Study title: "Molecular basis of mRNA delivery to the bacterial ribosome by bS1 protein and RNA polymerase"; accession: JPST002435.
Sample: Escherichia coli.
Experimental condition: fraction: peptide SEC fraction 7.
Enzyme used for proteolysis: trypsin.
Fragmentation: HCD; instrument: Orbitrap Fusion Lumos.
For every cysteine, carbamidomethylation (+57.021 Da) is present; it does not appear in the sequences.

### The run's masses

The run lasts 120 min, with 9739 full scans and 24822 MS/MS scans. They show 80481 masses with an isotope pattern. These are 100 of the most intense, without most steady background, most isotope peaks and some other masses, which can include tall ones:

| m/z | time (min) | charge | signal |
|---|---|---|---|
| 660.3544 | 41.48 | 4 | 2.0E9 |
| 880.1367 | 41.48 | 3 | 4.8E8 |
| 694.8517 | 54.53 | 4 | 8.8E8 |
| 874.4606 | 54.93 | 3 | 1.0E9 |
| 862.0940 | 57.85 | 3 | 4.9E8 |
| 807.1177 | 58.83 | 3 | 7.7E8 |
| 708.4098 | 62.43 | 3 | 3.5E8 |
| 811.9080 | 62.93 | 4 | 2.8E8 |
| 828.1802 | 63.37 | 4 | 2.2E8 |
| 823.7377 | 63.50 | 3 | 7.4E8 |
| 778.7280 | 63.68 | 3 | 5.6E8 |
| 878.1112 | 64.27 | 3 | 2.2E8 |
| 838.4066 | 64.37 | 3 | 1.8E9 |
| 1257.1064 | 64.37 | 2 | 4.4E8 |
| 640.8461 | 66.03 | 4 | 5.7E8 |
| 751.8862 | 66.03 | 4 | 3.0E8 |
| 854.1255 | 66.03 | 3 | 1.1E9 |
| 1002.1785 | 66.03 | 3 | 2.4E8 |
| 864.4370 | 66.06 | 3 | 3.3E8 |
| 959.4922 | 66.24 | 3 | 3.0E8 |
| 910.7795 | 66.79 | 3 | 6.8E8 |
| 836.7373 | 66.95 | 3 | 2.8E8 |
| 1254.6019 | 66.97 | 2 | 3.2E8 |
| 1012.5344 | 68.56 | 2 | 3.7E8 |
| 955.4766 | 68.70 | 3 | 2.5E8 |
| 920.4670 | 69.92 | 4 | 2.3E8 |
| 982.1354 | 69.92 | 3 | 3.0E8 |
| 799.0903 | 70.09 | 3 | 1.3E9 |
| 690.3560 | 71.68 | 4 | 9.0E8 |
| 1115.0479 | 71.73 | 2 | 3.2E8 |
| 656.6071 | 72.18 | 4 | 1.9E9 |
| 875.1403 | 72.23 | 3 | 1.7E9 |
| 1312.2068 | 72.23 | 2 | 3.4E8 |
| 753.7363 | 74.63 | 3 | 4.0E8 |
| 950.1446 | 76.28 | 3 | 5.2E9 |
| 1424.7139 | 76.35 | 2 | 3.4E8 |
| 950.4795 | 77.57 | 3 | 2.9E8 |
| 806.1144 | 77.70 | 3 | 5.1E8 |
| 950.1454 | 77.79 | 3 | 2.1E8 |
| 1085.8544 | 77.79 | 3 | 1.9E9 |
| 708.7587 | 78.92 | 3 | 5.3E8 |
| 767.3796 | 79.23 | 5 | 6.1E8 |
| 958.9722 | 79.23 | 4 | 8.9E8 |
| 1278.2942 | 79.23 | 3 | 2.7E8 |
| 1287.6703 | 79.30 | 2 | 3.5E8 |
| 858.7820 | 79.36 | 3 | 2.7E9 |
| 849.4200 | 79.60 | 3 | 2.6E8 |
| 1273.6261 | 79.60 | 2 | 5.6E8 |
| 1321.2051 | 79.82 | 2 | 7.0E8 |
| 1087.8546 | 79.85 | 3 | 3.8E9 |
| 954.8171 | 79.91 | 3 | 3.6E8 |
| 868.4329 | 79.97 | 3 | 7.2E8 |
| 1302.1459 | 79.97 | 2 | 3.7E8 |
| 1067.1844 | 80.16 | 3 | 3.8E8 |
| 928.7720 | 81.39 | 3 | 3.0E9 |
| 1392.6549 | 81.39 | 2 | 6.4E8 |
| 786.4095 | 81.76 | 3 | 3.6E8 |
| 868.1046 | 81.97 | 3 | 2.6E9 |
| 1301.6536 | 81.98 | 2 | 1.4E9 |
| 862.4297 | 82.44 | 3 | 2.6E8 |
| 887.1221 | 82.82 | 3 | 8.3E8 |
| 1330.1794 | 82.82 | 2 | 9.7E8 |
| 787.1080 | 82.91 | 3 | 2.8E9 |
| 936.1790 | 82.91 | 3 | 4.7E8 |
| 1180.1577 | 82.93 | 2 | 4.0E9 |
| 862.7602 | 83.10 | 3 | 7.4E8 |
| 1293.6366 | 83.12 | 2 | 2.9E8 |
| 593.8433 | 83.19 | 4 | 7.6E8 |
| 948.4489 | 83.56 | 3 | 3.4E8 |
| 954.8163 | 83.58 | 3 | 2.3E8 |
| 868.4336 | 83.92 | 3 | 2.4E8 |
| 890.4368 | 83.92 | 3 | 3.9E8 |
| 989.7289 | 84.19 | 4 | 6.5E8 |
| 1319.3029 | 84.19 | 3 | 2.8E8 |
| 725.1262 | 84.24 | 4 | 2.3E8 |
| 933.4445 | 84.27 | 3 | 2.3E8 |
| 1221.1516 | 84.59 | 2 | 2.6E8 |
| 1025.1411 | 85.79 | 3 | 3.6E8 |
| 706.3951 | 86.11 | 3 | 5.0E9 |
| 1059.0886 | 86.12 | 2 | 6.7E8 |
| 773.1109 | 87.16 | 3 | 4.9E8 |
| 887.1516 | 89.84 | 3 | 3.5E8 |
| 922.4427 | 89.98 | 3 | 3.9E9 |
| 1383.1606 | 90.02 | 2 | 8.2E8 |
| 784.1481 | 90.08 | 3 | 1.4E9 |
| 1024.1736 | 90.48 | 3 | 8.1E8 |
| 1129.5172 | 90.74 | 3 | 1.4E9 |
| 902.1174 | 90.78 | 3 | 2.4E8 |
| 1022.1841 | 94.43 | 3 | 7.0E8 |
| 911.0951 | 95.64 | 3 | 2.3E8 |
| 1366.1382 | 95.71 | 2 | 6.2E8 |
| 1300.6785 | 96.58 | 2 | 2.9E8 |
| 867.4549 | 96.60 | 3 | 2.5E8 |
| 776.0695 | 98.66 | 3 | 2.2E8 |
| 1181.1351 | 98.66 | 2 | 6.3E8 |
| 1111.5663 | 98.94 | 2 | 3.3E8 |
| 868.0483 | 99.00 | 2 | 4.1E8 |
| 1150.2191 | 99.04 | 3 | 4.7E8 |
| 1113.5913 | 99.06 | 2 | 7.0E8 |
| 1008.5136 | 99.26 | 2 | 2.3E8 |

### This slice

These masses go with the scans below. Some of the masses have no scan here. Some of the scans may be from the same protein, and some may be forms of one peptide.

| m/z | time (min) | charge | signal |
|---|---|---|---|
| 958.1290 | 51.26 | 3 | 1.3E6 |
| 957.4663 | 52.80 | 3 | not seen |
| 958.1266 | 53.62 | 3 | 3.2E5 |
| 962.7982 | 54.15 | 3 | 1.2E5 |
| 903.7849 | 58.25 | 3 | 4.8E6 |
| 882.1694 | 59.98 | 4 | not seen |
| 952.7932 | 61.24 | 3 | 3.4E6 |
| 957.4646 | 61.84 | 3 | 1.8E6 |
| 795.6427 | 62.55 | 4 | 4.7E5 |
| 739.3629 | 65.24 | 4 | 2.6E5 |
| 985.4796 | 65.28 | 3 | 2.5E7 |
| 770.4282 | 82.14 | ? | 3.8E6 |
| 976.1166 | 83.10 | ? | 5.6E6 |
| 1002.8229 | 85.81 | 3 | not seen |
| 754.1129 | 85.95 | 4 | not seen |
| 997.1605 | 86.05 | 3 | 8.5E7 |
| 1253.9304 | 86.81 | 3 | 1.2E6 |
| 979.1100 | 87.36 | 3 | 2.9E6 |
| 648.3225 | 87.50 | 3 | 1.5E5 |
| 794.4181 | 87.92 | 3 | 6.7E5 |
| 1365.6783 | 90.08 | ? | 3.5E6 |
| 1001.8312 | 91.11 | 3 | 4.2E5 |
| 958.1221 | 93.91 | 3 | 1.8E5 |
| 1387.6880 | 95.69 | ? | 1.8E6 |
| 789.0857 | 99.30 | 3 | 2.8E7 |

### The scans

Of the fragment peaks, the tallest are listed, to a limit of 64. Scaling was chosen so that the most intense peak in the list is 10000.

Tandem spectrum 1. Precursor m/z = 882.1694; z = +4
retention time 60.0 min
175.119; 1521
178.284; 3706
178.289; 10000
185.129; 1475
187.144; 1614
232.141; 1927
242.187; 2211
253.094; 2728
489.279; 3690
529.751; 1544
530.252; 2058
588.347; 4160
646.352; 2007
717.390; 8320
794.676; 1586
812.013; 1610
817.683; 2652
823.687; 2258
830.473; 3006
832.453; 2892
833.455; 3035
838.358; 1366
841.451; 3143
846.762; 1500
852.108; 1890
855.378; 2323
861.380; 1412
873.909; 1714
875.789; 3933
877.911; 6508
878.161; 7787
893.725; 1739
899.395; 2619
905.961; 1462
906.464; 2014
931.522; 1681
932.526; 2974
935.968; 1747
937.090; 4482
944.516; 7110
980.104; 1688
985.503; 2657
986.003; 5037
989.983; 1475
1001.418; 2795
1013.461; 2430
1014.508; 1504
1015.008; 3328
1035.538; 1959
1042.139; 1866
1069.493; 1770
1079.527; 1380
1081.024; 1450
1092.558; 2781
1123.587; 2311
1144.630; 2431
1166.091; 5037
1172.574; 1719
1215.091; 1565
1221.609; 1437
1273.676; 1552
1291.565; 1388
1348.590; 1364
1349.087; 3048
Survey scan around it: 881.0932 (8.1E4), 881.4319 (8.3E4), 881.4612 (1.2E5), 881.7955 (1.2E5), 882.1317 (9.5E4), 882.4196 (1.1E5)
Ions assigned: 175.119: y1+, 232.141: y2+, 489.279: y5+, 588.347: y6+, 717.390: y7+, 830.473: y8+, 944.516: y9+, 1144.630: y11+, 1273.676: y12+, 253.094: b2+, 794.676: b20+++, 823.687: b21+++, 1291.565: b22++, 861.380: b22+++, 1348.590: b23++, 899.395: b23+++, 937.090: b24+++, 980.104: b25+++, 1042.139: b27+++, 877.911: precursor-NH3++++, 878.161: precursor-NH3++++ 13C, 1349.087: b23++ 13C
Interpretation: DHTSDQLHEEFDAKDNQELESLNIEVSVAGR (confidence 90%)
Source protein: Lysine--tRNA ligase, heat inducible (lysU, P0A8N6)

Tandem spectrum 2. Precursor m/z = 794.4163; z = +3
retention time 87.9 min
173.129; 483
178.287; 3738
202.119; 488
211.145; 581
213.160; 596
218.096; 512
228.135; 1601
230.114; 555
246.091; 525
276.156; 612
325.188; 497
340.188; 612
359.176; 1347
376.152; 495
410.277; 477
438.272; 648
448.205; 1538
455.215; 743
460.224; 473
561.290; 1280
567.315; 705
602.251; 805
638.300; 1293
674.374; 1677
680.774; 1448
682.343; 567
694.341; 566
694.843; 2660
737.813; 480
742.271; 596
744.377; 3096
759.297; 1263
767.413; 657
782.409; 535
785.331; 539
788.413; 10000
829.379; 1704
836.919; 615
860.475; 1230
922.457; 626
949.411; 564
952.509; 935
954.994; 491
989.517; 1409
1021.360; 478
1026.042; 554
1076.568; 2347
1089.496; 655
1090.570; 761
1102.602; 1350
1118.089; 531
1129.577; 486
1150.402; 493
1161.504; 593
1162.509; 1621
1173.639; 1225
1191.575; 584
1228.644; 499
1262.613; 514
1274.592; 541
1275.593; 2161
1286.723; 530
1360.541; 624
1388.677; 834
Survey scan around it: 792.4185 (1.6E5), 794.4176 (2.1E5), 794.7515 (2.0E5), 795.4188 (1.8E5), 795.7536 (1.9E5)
Ions assigned: 276.156: y2+, 448.205: y4+, 561.290: y5+, 674.374: y6+, 860.475: y8+, 989.517: y9+, 1102.602: y10+, 1173.639: y11+, 1286.723: y12+, 952.509: y17++, 1026.042: y18++, 1076.568: y19++, 230.114: b2+, 1118.089: y20-H2O++, 460.224: b4-H2O+, 949.411: b8-H2O+, 1191.575: b10-NH3+, 1262.613: b11-NH3+, 202.119: a2+, 788.413: precursor-H2O+++, 213.160: int. VL, 376.152: int. DM[Oxidation]I
Interpretation: QTTFNDM[Oxidation]IKIALESVLLGDKE (confidence 99%)
Source protein: Purine nucleoside phosphorylase DeoD-type (deoD, P0ABP9)

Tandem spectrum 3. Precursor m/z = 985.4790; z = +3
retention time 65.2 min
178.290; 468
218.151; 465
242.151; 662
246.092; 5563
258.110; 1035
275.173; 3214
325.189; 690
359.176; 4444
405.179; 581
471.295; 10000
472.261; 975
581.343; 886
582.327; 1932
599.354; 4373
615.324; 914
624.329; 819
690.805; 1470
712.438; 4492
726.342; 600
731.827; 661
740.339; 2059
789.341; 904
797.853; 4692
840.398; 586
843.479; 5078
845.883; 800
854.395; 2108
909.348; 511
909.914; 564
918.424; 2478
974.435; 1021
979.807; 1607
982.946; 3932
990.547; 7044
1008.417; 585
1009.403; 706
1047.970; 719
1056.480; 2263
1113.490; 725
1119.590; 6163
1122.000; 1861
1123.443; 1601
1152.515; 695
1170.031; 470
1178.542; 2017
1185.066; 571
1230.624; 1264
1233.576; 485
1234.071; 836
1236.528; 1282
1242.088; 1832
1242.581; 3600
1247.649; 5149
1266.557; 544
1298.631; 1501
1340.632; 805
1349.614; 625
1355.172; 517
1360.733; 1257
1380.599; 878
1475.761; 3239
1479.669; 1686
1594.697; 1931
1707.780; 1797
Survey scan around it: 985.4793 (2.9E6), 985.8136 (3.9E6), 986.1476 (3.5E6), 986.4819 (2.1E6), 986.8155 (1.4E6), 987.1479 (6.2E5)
Ions assigned: 218.151: y2+, 275.173: y3+, 471.295: y5+, 599.354: y6+, 712.438: y7+, 843.479: y8+, 990.547: y9+, 1119.590: y10+, 1247.649: y11+, 624.329: y11++, 1360.733: y12+, 1475.761: y13+, 1185.066: y22++, 1242.088: y23++, 1298.631: y24++, 1355.172: y25++, 246.092: b2+, 359.176: b3+, 472.261: b4+, 1152.515: b11+, 1266.557: b12+, 1380.599: b13+, 690.805: b13++, 1479.669: b14+, 740.339: b14++, 1594.697: b15+, 797.853: b15++, 1707.780: b16+, 854.395: b16++, 918.424: b17++, 982.946: b18++, 1056.480: b19++, 1122.000: b20++, 1178.542: b21++, 1242.581: b22++, 1340.632: b24++, 582.327: y6-NH3+, 1230.624: y11-NH3+, 615.324: y11-H2O++, 731.827: b14-NH3++, 789.341: b15-NH3++, 845.883: b16-NH3++, 909.914: b17-NH3++, 974.435: b18-NH3++, 1047.970: b19-NH3++, 1113.490: b20-NH3++, 1170.031: b21-NH3++, 1233.576: b22-H2O++, 979.807: precursor-NH3+++, 242.151: int. IQ, 258.110: int. QE, 325.189: int. QPV, 405.179: int. QEF, 1234.071: b22-H2O++ 13C
Interpretation: MNIINGGEHADNNVDIQEFMIQPVGAK (confidence 99%)
Source protein: Enolase (eno, P0A6Q1)

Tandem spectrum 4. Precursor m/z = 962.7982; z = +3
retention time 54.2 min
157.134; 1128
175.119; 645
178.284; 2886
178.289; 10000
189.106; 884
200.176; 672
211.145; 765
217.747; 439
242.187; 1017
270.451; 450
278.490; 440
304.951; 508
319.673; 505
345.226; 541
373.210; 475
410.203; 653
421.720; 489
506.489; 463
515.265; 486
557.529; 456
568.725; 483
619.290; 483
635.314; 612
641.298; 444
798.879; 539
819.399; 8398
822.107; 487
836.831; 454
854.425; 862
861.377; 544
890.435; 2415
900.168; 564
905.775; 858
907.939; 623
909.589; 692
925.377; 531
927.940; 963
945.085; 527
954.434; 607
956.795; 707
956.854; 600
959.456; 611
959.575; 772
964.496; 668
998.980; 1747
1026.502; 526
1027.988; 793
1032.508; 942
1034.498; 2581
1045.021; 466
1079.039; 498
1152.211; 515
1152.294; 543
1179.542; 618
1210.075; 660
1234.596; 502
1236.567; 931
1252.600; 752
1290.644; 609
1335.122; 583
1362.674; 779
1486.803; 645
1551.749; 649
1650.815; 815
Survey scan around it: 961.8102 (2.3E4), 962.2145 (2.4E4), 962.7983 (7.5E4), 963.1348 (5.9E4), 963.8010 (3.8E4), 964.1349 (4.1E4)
Ions assigned: 175.119: y1+, 635.314: y7+, 819.399: y9+, 410.203: y9++, 890.435: y10+, 1032.508: y12+, 1179.542: y13+, 1236.567: y14+, 798.879: y18++, 1045.021: y22++, 905.775: y28+++, 1034.498: b10+, 1290.644: b12+, 1551.749: b15+, 1650.815: b16+, 854.425: b17++, 927.940: b18++, 998.980: b20++, 956.795: precursor-H2O+++
Interpretation: GNPTVEAEVHLE[Methyl]GGFVGM[Oxidation]AAAPSGASTGSR (confidence 30%); or something unlisted (confidence 70%)
Source protein: Enolase (eno, P0A6Q1), if the peptide is right

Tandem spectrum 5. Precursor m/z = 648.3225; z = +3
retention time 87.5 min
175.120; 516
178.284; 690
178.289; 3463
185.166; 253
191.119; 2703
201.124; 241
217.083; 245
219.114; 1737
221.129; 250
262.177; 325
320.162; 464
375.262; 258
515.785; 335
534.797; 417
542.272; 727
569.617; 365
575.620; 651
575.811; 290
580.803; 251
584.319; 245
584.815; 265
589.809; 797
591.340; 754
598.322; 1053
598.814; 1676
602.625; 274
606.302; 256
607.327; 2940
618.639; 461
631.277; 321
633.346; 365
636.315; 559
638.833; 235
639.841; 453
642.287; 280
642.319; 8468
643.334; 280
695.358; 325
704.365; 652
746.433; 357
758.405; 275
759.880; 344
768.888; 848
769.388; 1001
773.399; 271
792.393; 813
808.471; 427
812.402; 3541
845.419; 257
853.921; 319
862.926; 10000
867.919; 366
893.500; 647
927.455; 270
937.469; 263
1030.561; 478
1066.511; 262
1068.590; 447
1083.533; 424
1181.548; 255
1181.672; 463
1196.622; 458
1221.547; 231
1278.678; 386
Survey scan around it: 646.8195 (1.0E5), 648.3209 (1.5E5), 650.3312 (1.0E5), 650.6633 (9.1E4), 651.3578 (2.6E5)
Ions assigned: -
Interpretation: unassigned

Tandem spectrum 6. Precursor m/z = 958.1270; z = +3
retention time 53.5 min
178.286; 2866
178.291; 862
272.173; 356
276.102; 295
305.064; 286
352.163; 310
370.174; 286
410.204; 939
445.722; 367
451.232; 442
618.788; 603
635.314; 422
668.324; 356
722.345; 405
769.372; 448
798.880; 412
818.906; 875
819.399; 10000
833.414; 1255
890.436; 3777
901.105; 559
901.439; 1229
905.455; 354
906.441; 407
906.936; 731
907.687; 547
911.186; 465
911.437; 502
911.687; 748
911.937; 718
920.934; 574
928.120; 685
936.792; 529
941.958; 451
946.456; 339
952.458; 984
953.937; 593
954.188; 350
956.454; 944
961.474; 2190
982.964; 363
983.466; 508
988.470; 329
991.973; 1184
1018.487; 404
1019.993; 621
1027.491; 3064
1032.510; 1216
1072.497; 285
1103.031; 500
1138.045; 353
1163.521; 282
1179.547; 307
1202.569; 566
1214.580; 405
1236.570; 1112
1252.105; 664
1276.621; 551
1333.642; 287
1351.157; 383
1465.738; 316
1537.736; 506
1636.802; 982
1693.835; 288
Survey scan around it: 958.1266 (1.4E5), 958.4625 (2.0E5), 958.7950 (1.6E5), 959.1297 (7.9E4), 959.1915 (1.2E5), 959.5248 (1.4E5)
Ions assigned: 635.314: y7+, 722.345: y8+, 819.399: y9+, 410.204: y9++, 890.436: y10+, 445.722: y10++, 961.474: y11+, 1032.510: y12+, 1179.547: y13+, 1236.570: y14+, 618.788: y14++, 668.324: y15++, 798.880: y18++, 988.470: y21++, 1138.045: y24++, 1202.569: y25++, 1252.105: y26++, 1351.157: y28++, 901.105: y28+++, 370.174: b4+, 1276.621: b12+, 1333.642: b13+, 1537.736: b15+, 769.372: b15++, 1636.802: b16+, 818.906: b16++, 1693.835: b17+, 920.934: b18++, 956.454: b19++, 991.973: b20++, 1027.491: b21++, 911.437: y20-NH3++, 352.163: b4-H2O+, 451.232: b5-H2O+, 911.937: b18-H2O++, 982.964: b20-H2O++, 983.466: b20-NH3++, 1018.487: b21-H2O++, 936.792: precursor-CH4SO+++, 952.458: precursor-NH3+++, 276.102: int. GM[Oxidation]A, 901.439: y28+++ 13C
Interpretation: GNPTVEAEVHLEGGFVGM[Oxidation]AAAPSGASTGSR (confidence 99%)
Source protein: Enolase (eno, P0A6Q1)

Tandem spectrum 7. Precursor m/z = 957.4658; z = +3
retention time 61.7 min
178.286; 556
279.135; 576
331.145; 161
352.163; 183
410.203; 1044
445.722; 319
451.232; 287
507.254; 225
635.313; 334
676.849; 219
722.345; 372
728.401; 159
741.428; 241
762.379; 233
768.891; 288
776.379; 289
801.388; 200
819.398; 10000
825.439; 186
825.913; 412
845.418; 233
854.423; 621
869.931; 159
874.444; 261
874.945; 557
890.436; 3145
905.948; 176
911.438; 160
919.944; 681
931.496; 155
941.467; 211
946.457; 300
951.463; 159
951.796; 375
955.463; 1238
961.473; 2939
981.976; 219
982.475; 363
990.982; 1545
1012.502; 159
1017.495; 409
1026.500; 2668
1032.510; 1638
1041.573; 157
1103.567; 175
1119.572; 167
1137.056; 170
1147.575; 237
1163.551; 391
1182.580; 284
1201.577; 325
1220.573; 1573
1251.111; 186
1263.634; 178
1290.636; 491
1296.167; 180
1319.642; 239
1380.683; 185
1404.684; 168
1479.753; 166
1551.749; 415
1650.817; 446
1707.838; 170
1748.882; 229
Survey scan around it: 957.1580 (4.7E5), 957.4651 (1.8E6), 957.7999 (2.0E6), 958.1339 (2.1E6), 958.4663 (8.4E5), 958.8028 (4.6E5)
Relative to scan 6, this peptide measures about 1.98 Da lighter. The peaks in common include scan 6's y7+, y8+, y9+, y9++, y10+, y10++, y11+ and y12+. Shifted by that mass, divided by the ion's charge: scan 6's b18++ to 919.944, b19++ to 955.463, b20++ to 990.982, b21++ to 1026.500, y24++ to 1137.056.
Ions assigned: 507.254: y5+, 635.313: y7+, 722.345: y8+, 819.398: y9+, 410.203: y9++, 890.436: y10+, 445.722: y10++, 961.473: y11+, 1032.510: y12+, 1163.551: y13+, 1220.573: y14+, 1319.642: y15+, 1137.056: y24++, 1201.577: y25++, 1251.111: y26++, 1147.575: b11+, 1290.636: b12+, 1404.684: b14+, 1551.749: b15+, 776.379: b15++, 1650.817: b16+, 825.913: b16++, 1707.838: b17+, 854.423: b17++, 919.944: b18++, 955.463: b19++, 990.982: b20++, 1026.500: b21++, 1182.580: b25++, 801.388: y9-H2O+, 352.163: b4-H2O+, 451.232: b5-H2O+, 845.418: b17-H2O++, 911.438: b18-NH3++, 946.457: b19-H2O++, 981.976: b20-H2O++, 982.475: b20-NH3++, 1017.495: b21-H2O++, 951.463: precursor-H2O+++, 951.796: precursor-NH3+++, 331.145: int. GMAA
Interpretation: GNPTVEAEVHLE[Methyl]GGFVGMAAAPSGASTGSR (confidence 70%); or GNPTVEAE[Methyl]VHLEGGFVGMAAAPSGASTGSR (confidence 20%); or something unlisted (confidence 10%)
Source protein: Enolase (eno, P0A6Q1)

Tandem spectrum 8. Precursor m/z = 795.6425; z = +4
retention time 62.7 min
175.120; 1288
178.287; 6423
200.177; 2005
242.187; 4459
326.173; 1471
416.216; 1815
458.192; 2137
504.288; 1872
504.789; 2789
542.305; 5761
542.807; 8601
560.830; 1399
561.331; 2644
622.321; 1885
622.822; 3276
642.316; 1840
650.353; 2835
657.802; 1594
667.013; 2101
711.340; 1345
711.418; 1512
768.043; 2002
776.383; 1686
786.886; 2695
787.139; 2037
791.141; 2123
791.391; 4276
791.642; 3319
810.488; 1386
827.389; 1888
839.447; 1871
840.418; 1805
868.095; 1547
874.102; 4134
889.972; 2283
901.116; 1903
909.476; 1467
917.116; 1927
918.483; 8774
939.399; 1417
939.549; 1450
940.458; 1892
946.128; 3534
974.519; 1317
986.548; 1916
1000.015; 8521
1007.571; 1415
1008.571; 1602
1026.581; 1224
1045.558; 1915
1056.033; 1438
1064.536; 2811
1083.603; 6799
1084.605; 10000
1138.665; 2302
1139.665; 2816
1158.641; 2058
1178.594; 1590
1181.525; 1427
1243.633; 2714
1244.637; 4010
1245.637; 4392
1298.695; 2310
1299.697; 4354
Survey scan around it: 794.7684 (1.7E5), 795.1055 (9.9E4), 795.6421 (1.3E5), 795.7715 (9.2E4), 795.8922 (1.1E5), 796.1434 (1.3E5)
Ions assigned: 416.216: y4+, 839.447: y15++, 889.972: y16++, 918.483: y17++, 1000.015: y18++, 667.013: y18+++, 1064.536: y19++, 1178.594: y21++, 840.418: y22+++, 874.102: y23+++, 917.116: y24+++, 946.128: y25+++, 939.399: b8+, 1181.525: b10+, 909.476: y17-H2O++, 1056.033: y19-NH3++, 326.173: b3-H2O+, 791.141: precursor-H2O++++, 791.391: precursor-NH3++++, 791.642: precursor-NH3++++ 13C
Interpretation: ETISETYDLEYGTDQLEIHVDAIKPGDK (confidence 90%)
Source protein: Adenine phosphoribosyltransferase (apt, Q8XD48)

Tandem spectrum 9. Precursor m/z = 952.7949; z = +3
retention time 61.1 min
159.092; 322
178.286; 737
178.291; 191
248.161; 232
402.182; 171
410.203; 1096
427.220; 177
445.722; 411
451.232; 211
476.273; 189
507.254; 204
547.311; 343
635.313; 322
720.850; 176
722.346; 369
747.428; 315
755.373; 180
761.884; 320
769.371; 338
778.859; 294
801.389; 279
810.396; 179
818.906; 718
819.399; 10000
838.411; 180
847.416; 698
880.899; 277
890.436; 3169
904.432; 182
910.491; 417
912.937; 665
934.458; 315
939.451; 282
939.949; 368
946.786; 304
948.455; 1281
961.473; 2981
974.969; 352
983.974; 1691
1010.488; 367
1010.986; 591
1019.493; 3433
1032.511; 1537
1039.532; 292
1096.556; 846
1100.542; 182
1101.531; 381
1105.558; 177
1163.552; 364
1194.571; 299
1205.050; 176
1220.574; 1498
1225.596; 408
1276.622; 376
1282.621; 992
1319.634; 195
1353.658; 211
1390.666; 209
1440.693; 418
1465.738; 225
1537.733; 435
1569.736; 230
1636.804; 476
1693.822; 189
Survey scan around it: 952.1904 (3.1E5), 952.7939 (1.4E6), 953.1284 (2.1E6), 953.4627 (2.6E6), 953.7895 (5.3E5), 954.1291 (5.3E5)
Against scan 6, the neutral mass is about 16.00 Da lighter. Recurring here: scan 6's y7+, y8+, y9+, y9++, y10+, y10++, y11+ and y12+. Moved by the same mass, divided by the ion's charge: that scan's b18++ to 912.937, b19++ to 948.455, b20++ to 983.974, b21++ to 1019.493, y13+ to 1163.552.
Ions assigned: 507.254: y5+, 635.313: y7+, 722.346: y8+, 819.399: y9+, 410.203: y9++, 890.436: y10+, 445.722: y10++, 961.473: y11+, 1032.511: y12+, 1163.552: y13+, 1220.574: y14+, 1319.634: y15+, 1194.571: y25++, 1276.622: b12+, 1390.666: b14+, 1537.733: b15+, 769.371: b15++, 1636.804: b16+, 818.906: b16++, 1693.822: b17+, 847.416: b17++, 912.937: b18++, 948.455: b19++, 983.974: b20++, 1019.493: b21++, 801.389: y9-H2O+, 451.232: b5-H2O+, 810.396: b16-NH3++, 838.411: b17-H2O++, 904.432: b18-NH3++, 939.451: b19-H2O++, 939.949: b19-NH3++, 974.969: b20-H2O++, 1010.488: b21-H2O++, 1010.986: b21-NH3++, 946.786: precursor-H2O+++, 427.220: int. PTVE
Interpretation: GNPTVEAEVHLEGGFVGMAAAPSGASTGSR (confidence 90%)
Source protein: Enolase (eno, P0A6Q1)

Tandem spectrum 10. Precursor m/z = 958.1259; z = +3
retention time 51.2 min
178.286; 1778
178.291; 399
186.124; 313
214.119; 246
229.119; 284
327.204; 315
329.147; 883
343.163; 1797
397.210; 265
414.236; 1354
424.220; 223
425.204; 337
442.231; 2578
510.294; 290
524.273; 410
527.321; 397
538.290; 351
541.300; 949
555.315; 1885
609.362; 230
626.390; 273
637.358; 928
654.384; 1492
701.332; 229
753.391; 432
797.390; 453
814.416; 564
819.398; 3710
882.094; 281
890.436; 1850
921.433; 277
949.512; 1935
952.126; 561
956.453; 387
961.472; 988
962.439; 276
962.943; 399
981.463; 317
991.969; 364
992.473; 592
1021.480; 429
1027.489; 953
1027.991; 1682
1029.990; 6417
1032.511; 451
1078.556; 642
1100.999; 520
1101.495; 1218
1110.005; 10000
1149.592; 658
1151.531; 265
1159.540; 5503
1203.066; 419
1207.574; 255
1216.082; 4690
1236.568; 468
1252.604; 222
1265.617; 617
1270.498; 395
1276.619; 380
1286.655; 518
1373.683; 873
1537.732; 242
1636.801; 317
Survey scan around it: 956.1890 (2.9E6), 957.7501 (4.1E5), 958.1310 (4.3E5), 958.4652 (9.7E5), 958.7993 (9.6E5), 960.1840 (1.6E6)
Ions assigned: -
Interpretation: unassigned

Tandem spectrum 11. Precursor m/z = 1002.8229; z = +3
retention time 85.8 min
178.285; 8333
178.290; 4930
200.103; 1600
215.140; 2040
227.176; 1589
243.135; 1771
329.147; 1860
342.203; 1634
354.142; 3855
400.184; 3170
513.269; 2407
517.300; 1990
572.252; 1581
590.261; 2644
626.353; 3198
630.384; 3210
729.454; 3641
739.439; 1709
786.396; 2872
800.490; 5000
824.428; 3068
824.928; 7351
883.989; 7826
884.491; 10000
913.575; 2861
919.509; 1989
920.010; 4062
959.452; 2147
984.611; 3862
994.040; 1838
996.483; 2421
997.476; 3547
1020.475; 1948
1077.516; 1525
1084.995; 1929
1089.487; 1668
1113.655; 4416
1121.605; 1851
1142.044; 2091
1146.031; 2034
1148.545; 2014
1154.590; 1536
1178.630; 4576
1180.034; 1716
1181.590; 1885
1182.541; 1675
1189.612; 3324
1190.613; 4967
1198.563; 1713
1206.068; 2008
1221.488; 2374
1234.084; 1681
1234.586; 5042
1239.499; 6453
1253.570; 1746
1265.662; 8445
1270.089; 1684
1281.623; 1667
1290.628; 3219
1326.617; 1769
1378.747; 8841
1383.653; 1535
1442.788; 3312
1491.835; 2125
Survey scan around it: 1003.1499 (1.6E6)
Ions assigned: 517.300: y5+, 630.384: y6+, 729.454: y7+, 800.490: y8+, 913.575: y9+, 984.611: y10+, 1113.655: y11+, 1442.788: y15+, 883.989: y18++, 919.509: y19++, 590.261: b6+, 1239.499: b13+, 572.252: b6-H2O+, 1221.488: b13-H2O+, 996.483: precursor-H2O+++, 884.491: y18++ 13C, 920.010: y19++ 13C
Interpretation: GM[Oxidation]NTAVGDEGGYAPNLGSNAEALAVIAEAVK with an M+1 precursor (confidence 75%); or GM[Oxidation]NTAVGDEGGYAPN[Deamidated]LGSNAEALAVIAEAVK (confidence 15%)
Source protein: Enolase (eno, P0A6Q1)

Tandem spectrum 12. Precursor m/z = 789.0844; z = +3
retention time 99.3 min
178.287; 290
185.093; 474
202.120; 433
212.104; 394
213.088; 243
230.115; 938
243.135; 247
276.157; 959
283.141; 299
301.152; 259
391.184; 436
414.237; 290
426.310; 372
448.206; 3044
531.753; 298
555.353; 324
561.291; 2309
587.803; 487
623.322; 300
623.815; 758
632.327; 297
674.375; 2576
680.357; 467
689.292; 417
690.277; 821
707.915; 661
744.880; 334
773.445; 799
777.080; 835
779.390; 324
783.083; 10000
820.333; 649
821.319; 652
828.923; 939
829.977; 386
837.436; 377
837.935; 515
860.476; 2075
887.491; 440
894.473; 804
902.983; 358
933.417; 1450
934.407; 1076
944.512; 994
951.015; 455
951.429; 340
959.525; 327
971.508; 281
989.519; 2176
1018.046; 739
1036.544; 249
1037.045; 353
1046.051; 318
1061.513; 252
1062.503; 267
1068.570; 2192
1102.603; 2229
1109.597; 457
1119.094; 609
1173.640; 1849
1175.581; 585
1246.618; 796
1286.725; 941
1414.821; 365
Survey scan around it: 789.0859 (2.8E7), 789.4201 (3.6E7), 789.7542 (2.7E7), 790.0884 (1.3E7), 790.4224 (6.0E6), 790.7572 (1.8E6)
Against scan 2, this peptide measures about 16.00 Da lighter. Shared peaks include scan 2's y4+, y5+, y6+, y8+, y9+, y10+, y11+ and y12+. Moved by the same mass, divided by the ion's charge: that scan's y17++ to 944.512, y18++ to 1018.046, y19++ to 1068.570.
Ions assigned: 276.157: y2+, 391.184: y3+, 448.206: y4+, 561.291: y5+, 674.375: y6+, 773.445: y7+, 860.476: y8+, 989.519: y9+, 1102.603: y10+, 1173.640: y11+, 1286.725: y12+, 1414.821: y13+, 707.915: y13++, 829.977: y15++, 887.491: y16++, 944.512: y17++, 1018.046: y18++, 1068.570: y19++, 1119.094: y20++, 230.115: b2+, 951.429: b8+, 632.327: b11++, 902.983: b16++, 959.525: b17++, 1109.597: b20++, 971.508: y9-H2O+, 212.104: b2-H2O+, 213.088: b2-NH3+, 689.292: b6-H2O+, 690.277: b6-NH3+, 820.333: b7-H2O+, 821.319: b7-NH3+, 933.417: b8-H2O+, 934.407: b8-NH3+, 1061.513: b9-H2O+, 1062.503: b9-NH3+, 531.753: b9-NH3++, 1175.581: b10-NH3+, 587.803: b10-H2O++, 1246.618: b11-NH3+, 623.322: b11-H2O++, 623.815: b11-NH3++, 680.357: b12-NH3++, 744.880: b13-NH3++, 837.436: b15-H2O++, 837.935: b15-NH3++, 894.473: b16-NH3++, 951.015: b17-NH3++, 1036.544: b19-H2O++, 1037.045: b19-NH3++, 202.120: a2+, 783.083: precursor-H2O+++, 243.135: int. LE, 301.152: int. GDK, 414.237: int. LGDK, 426.310: int. IKIA
Interpretation: QTTFNDMIKIALESVLLGDKE (confidence 99%)
Source protein: Purine nucleoside phosphorylase DeoD-type (deoD, P0ABP9)

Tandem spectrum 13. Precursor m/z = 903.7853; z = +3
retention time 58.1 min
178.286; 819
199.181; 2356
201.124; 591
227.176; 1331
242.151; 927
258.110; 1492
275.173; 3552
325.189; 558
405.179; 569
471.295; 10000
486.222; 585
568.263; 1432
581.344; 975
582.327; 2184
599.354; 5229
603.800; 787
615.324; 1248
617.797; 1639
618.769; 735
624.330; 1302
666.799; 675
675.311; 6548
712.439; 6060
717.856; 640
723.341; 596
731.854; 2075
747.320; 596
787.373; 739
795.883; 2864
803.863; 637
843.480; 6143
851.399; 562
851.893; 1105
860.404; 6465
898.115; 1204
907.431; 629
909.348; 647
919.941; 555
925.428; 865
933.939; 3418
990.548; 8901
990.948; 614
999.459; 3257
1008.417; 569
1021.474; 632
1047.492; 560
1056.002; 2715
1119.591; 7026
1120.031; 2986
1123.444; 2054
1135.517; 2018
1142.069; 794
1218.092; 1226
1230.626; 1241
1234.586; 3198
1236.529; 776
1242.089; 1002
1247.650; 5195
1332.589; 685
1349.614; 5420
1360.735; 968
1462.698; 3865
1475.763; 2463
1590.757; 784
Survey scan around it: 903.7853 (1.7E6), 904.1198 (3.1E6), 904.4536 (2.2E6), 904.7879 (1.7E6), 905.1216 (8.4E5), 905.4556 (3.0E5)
Relative to scan 3, this peptide measures about 245.08 Da lighter. Recurring here: that scan's y8+, y9+, y10+, y11+, y11++, y12+, y13+ and y23++. Moved by the same mass, divided by the ion's charge: scan 3's b4+ to 227.176 (b2+ here), b11+ to 907.431 (b9+ here), b12+ to 1021.474 (b10+ here), b13+ to 1135.517 (b11+ here), b13++ to 568.263 (b11++ here).
Ions assigned: 275.173: y3+, 471.295: y5+, 599.354: y6+, 712.439: y7+, 843.480: y8+, 990.548: y9+, 1119.591: y10+, 1247.650: y11+, 624.330: y11++, 1360.735: y12+, 1475.763: y13+, 1242.089: y23++, 227.176: b2+, 907.431: b9+, 1021.474: b10+, 1135.517: b11+, 568.263: b11++, 1234.586: b12+, 617.797: b12++, 1349.614: b13+, 675.311: b13++, 1462.698: b14+, 731.854: b14++, 1590.757: b15+, 795.883: b15++, 860.404: b16++, 933.939: b17++, 999.459: b18++, 1056.002: b19++, 1120.031: b20++, 1218.092: b22++, 201.124: y2-NH3+, 582.327: y6-NH3+, 1230.626: y11-NH3+, 615.324: y11-H2O++, 1332.589: b13-NH3+, 666.799: b13-NH3++, 723.341: b14-NH3++, 787.373: b15-NH3++, 851.399: b16-H2O++, 851.893: b16-NH3++, 925.428: b17-NH3++, 990.948: b18-NH3++, 1047.492: b19-NH3++, 199.181: a2+, 898.115: precursor-NH3+++, 242.151: int. IQ, 258.110: int. QE, 325.189: int. QPV, 405.179: int. QEF, 486.222: int. DIQE
Interpretation: IINGGEHADNNVDIQEFMIQPVGAK (confidence 99%)
Source protein: Enolase (eno, P0A6Q1)

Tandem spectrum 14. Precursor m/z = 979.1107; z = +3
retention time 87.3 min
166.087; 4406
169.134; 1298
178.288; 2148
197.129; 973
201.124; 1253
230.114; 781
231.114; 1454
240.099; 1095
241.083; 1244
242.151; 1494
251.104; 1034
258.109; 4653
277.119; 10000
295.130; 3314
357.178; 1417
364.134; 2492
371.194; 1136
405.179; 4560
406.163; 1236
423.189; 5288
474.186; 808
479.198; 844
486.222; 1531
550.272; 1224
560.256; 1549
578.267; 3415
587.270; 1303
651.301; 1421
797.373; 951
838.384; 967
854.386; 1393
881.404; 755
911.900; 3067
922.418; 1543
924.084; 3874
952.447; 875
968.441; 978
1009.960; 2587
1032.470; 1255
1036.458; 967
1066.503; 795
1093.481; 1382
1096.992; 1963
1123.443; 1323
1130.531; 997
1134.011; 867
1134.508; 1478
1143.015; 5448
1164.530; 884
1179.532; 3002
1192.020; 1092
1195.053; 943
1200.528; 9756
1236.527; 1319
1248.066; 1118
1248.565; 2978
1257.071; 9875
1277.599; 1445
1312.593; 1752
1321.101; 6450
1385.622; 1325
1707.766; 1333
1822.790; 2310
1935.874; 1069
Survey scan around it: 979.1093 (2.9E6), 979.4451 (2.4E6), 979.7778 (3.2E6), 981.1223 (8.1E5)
Ions assigned: 166.087: y1+, 295.130: y2+, 423.189: y3+, 651.301: y5+, 1093.481: y9+, 1179.532: y21++, 251.104: b2+, 479.198: b4+, 578.267: b5+, 1164.530: b10+, 1036.458: b19++, 1143.015: b21++, 1200.528: b22++, 1257.071: b23++, 1321.101: b24++, 1385.622: b25++, 277.119: y2-H2O+, 405.179: y3-H2O+, 406.163: y3-NH3+, 364.134: b3-H2O+, 560.256: b5-H2O+, 1134.011: b21-H2O++, 1134.508: b21-NH3++, 1192.020: b22-NH3++, 1248.066: b23-H2O++, 1248.565: b23-NH3++, 1312.593: b24-NH3++, 550.272: a5+, 169.134: int. PV-CO, 197.129: int. PV, 230.114: int. QE-CO, 240.099: int. QE-H2O, 242.151: int. IQ, 258.109: int. QE, 357.178: int. DIQ, 371.194: int. IQE, 474.186: int. PMMN, 486.222: int. DIQE, 587.270: int. PMMNI
Interpretation: YSMPVPMMNIINGGEHADNNVDIQEF (confidence 90%)
Source protein: Enolase (eno, P0A6Q1)

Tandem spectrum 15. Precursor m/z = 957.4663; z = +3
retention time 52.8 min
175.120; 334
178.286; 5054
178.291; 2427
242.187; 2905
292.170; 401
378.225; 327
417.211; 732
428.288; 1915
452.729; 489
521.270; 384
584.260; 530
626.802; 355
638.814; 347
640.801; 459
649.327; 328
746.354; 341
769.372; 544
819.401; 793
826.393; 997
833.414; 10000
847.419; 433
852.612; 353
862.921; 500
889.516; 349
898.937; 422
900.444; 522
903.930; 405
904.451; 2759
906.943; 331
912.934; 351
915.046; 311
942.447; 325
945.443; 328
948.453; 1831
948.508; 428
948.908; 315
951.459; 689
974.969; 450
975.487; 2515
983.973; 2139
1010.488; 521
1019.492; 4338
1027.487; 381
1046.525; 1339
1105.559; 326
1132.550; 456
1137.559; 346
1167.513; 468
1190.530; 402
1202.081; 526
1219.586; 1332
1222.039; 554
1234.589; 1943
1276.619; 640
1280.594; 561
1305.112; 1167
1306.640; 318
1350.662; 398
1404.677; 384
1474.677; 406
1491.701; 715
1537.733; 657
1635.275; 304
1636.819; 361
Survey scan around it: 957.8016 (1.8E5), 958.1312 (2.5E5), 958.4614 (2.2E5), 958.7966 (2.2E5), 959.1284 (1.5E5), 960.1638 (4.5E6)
Ions assigned: -
Interpretation: unidentified

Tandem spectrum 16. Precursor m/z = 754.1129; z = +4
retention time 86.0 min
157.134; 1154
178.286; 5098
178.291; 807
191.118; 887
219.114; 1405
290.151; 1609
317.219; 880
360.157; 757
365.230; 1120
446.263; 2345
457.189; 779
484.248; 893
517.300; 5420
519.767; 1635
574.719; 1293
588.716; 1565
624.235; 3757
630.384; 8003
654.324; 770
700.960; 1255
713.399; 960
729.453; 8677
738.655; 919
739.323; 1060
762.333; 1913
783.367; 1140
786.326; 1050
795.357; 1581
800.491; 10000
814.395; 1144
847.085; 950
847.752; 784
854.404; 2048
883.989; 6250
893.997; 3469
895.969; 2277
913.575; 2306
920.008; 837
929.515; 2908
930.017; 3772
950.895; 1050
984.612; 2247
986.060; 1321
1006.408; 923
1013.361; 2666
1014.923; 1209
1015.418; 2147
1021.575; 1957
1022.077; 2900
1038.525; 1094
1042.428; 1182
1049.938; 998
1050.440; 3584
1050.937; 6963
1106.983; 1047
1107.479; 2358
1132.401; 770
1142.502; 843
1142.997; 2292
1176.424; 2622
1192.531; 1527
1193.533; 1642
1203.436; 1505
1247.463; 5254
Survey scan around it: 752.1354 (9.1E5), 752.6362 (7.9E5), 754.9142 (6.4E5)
Ions assigned: 317.219: y3+, 446.263: y4+, 517.300: y5+, 630.384: y6+, 729.453: y7+, 365.230: y7++, 800.491: y8+, 913.575: y9+, 984.612: y10+, 883.989: y18++, 1013.361: b11+, 1176.424: b12+, 1247.463: b13+, 457.189: b5-H2O+
Interpretation: GMNTAVGDEGGYAPNLGSNAEALAVIAEAVK + an aluminium ion in place of three protons (+23.958 Da) (site open) (confidence 40%); or something unlisted (confidence 60%)
Source protein: Enolase (eno, P0A6Q1), if the peptide is right

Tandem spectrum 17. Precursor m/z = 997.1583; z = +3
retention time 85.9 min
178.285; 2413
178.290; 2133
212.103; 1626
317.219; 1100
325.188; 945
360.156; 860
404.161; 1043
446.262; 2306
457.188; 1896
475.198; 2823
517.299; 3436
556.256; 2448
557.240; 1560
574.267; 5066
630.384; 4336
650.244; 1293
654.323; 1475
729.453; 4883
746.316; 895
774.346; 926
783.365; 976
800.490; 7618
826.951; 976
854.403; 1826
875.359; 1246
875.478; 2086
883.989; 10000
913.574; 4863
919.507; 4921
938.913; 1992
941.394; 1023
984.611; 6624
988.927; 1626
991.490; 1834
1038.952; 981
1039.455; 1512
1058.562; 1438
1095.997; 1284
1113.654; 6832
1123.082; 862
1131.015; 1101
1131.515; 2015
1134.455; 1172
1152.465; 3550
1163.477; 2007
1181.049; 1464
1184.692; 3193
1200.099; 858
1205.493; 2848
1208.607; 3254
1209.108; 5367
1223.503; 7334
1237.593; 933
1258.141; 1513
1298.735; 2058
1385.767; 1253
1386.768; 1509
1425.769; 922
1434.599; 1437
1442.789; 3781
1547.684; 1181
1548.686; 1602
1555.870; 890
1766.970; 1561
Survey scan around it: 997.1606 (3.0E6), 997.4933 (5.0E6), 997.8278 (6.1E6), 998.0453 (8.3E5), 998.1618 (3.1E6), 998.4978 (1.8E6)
Ions assigned: 317.219: y3+, 446.262: y4+, 517.299: y5+, 630.384: y6+, 729.453: y7+, 800.490: y8+, 913.574: y9+, 984.611: y10+, 1113.654: y11+, 1184.692: y12+, 1298.735: y13+, 1385.767: y14+, 1442.789: y15+, 1555.870: y16+, 1766.970: y18+, 883.989: y18++, 919.507: y19++, 1208.607: y25++, 1258.141: y26++, 404.161: b4+, 475.198: b5+, 574.267: b6+, 746.316: b8+, 875.359: b9+, 1152.465: b12+, 1223.503: b13+, 1434.599: b15+, 1547.684: b16+, 1425.769: y15-NH3+, 826.951: y17-NH3++, 875.478: y18-NH3++, 1200.099: y25-NH3++, 457.188: b5-H2O+, 556.256: b6-H2O+, 557.240: b6-NH3+, 1134.455: b12-H2O+, 1205.493: b13-H2O+, 991.490: precursor-NH3+++, 212.103: int. PN, 325.188: int. PNL, 1209.108: y25++ 13C, 1386.768: y14+ 13C, 1548.686: b16+ 13C
Interpretation: GMNTAVGDEGGYAPNLGSNAEALAVIAEAVK (confidence 99%)
Source protein: Enolase (eno, P0A6Q1)

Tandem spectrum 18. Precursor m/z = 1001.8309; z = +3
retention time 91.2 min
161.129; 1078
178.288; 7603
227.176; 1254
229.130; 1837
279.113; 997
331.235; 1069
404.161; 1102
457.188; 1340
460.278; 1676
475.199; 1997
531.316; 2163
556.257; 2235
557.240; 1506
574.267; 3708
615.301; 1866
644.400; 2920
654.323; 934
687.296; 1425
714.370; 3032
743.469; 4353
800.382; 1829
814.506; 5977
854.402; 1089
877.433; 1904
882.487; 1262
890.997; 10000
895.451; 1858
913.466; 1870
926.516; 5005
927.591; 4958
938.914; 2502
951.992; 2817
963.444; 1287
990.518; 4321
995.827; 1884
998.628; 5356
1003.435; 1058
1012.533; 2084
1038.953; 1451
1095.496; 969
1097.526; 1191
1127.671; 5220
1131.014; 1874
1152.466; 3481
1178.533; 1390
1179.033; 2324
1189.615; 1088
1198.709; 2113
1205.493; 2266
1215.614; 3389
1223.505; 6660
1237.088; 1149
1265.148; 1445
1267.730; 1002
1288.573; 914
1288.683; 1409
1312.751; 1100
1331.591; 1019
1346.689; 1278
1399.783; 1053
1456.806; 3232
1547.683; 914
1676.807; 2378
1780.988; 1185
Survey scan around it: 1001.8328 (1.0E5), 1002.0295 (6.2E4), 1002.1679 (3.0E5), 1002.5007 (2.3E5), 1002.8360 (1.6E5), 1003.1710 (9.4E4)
Ions assigned: -
Interpretation: no reliable match

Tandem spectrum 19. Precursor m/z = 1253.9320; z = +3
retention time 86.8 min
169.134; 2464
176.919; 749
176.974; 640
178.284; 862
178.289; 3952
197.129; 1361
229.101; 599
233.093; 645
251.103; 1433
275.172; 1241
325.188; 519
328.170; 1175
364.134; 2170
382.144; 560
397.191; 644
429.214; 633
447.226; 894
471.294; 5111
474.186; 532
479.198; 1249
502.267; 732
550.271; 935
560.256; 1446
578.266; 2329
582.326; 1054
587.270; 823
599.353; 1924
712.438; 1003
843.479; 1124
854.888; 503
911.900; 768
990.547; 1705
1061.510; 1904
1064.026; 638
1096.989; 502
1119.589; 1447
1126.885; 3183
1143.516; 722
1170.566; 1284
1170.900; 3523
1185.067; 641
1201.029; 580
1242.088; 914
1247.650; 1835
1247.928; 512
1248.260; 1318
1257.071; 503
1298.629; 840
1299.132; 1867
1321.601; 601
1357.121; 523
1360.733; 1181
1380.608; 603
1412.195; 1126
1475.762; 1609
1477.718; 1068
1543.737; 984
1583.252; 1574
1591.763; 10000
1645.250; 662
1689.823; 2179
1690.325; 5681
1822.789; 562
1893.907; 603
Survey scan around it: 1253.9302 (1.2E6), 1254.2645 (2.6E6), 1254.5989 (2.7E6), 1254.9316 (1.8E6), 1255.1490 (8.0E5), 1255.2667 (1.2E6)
Against scan 3, the neutral mass is about 805.36 Da heavier. Recurring here: scan 3's y9+, y10+, y11+, y12+, y13+, y22++, y23++ and y24++. Moved by the same mass, divided by the ion's charge: scan 3's b16++ to 1257.071 (b23++ here), b22++ to 1645.250 (b29++ here).
Ions assigned: 275.172: y3+, 471.294: y5+, 599.353: y6+, 712.438: y7+, 843.479: y8+, 990.547: y9+, 1119.589: y10+, 1247.650: y11+, 1360.733: y12+, 1475.762: y13+, 1185.067: y22++, 1242.088: y23++, 1298.629: y24++, 1412.195: y26++, 1477.718: y27++, 1591.763: y29++, 1689.823: y31++, 1126.885: y31+++, 1170.566: y32+++, 251.103: b2+, 382.144: b3+, 479.198: b4+, 578.266: b5+, 1257.071: b23++, 1645.250: b29++, 582.326: y6-NH3+, 1583.252: y29-NH3++, 233.093: b2-H2O+, 364.134: b3-H2O+, 560.256: b5-H2O+, 550.271: a5+, 1247.928: precursor-H2O+++, 1248.260: precursor-NH3+++, 169.134: int. PV-CO, 197.129: int. PV, 229.101: int. MP, 325.188: int. QPV, 328.170: int. MPV, 474.186: int. PMMN, 587.270: int. PMMNI, 1170.900: y32+++ 13C, 1299.132: y24++ 13C, 1690.325: y31++ 13C
Interpretation: YSMPVPMMNIINGGEHADNNVDIQEFMIQPVGAK (confidence 99%)
Source protein: Enolase (eno, P0A6Q1)

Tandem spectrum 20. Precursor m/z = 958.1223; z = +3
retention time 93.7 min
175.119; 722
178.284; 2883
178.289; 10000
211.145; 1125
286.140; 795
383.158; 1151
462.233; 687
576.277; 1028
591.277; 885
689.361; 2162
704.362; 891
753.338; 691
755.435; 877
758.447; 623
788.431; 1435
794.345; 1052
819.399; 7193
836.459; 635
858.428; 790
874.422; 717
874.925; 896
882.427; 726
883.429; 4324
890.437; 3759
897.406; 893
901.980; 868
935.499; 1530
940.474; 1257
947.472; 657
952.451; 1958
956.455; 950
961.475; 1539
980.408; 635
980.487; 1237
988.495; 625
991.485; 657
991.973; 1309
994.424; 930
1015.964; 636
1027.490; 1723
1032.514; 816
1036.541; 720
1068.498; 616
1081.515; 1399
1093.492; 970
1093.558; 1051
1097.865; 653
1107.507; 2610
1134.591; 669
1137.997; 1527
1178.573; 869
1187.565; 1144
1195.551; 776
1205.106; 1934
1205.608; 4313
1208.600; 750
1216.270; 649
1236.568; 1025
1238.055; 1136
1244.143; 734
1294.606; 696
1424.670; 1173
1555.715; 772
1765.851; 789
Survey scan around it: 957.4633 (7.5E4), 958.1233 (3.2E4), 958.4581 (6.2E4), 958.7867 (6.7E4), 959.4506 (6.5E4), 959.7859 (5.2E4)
Ions assigned: 175.119: y1+, 819.399: y9+, 890.437: y10+, 961.475: y11+, 1032.514: y12+, 1236.568: y14+, 956.455: b19++, 991.973: b20++, 1027.490: b21++, 952.451: precursor-NH3+++
Interpretation: GNPTVEAEVHLEGGFVGM[Oxidation]AAAPSGASTGSR (confidence 40%); or something unlisted (confidence 60%)
Source protein: Enolase (eno, P0A6Q1), if the peptide is right

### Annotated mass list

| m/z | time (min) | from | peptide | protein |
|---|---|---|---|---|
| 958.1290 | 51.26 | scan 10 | unknown | - |
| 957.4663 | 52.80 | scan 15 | unknown | - |
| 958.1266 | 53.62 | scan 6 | GNPTVEAEVHLEGGFVGM[Oxidation]AAAPSGASTGSR | eno |
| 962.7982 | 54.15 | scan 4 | GNPTVEAEVHLE[Methyl]GGFVGM[Oxidation]AAAPSGASTGSR (only a guess) | eno, if the peptide is right |
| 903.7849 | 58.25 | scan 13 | IINGGEHADNNVDIQEFMIQPVGAK | eno |
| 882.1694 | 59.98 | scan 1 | DHTSDQLHEEFDAKDNQELESLNIEVSVAGR | lysU |
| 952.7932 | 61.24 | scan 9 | GNPTVEAEVHLEGGFVGMAAAPSGASTGSR | eno |
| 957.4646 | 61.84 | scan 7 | GNPTVEAEVHLE[Methyl]GGFVGMAAAPSGASTGSR (site uncertain) | eno |
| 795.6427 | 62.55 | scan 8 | ETISETYDLEYGTDQLEIHVDAIKPGDK | apt |
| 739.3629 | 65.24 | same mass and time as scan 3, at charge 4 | MNIINGGEHADNNVDIQEFMIQPVGAK | eno |
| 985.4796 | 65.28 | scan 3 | MNIINGGEHADNNVDIQEFMIQPVGAK | eno |
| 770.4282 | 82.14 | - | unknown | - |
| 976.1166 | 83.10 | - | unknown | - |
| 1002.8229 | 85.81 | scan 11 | GM[Oxidation]NTAVGDEGGYAPNLGSNAEALAVIAEAVK with an M+1 precursor (uncertain) | eno |
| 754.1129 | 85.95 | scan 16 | GMNTAVGDEGGYAPNLGSNAEALAVIAEAVK, carrying an aluminium ion in place of three protons (+23.958 Da) at an undetermined site (only a guess) | eno, if the peptide is right |
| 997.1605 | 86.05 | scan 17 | GMNTAVGDEGGYAPNLGSNAEALAVIAEAVK | eno |
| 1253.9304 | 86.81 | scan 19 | YSMPVPMMNIINGGEHADNNVDIQEFMIQPVGAK | eno |
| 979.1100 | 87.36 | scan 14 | YSMPVPMMNIINGGEHADNNVDIQEF | eno |
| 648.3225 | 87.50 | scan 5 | unknown | - |
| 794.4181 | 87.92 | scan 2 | QTTFNDM[Oxidation]IKIALESVLLGDKE | deoD |
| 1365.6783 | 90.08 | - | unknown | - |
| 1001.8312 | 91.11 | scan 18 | unknown | - |
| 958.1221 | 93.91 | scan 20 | GNPTVEAEVHLEGGFVGM[Oxidation]AAAPSGASTGSR (only a guess) | eno, if the peptide is right |
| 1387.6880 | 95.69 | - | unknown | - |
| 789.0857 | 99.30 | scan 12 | QTTFNDMIKIALESVLLGDKE | deoD |

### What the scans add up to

- Scans 3, 6, 7, 9, 11, 13, 14, 17 and 19: 6 peptides of Enolase (eno, P0A6Q1). These scans cover residues 17-46, 144-177 and 201-231 of its 432 residues. Scans 4, 16 and 20 may belong here too.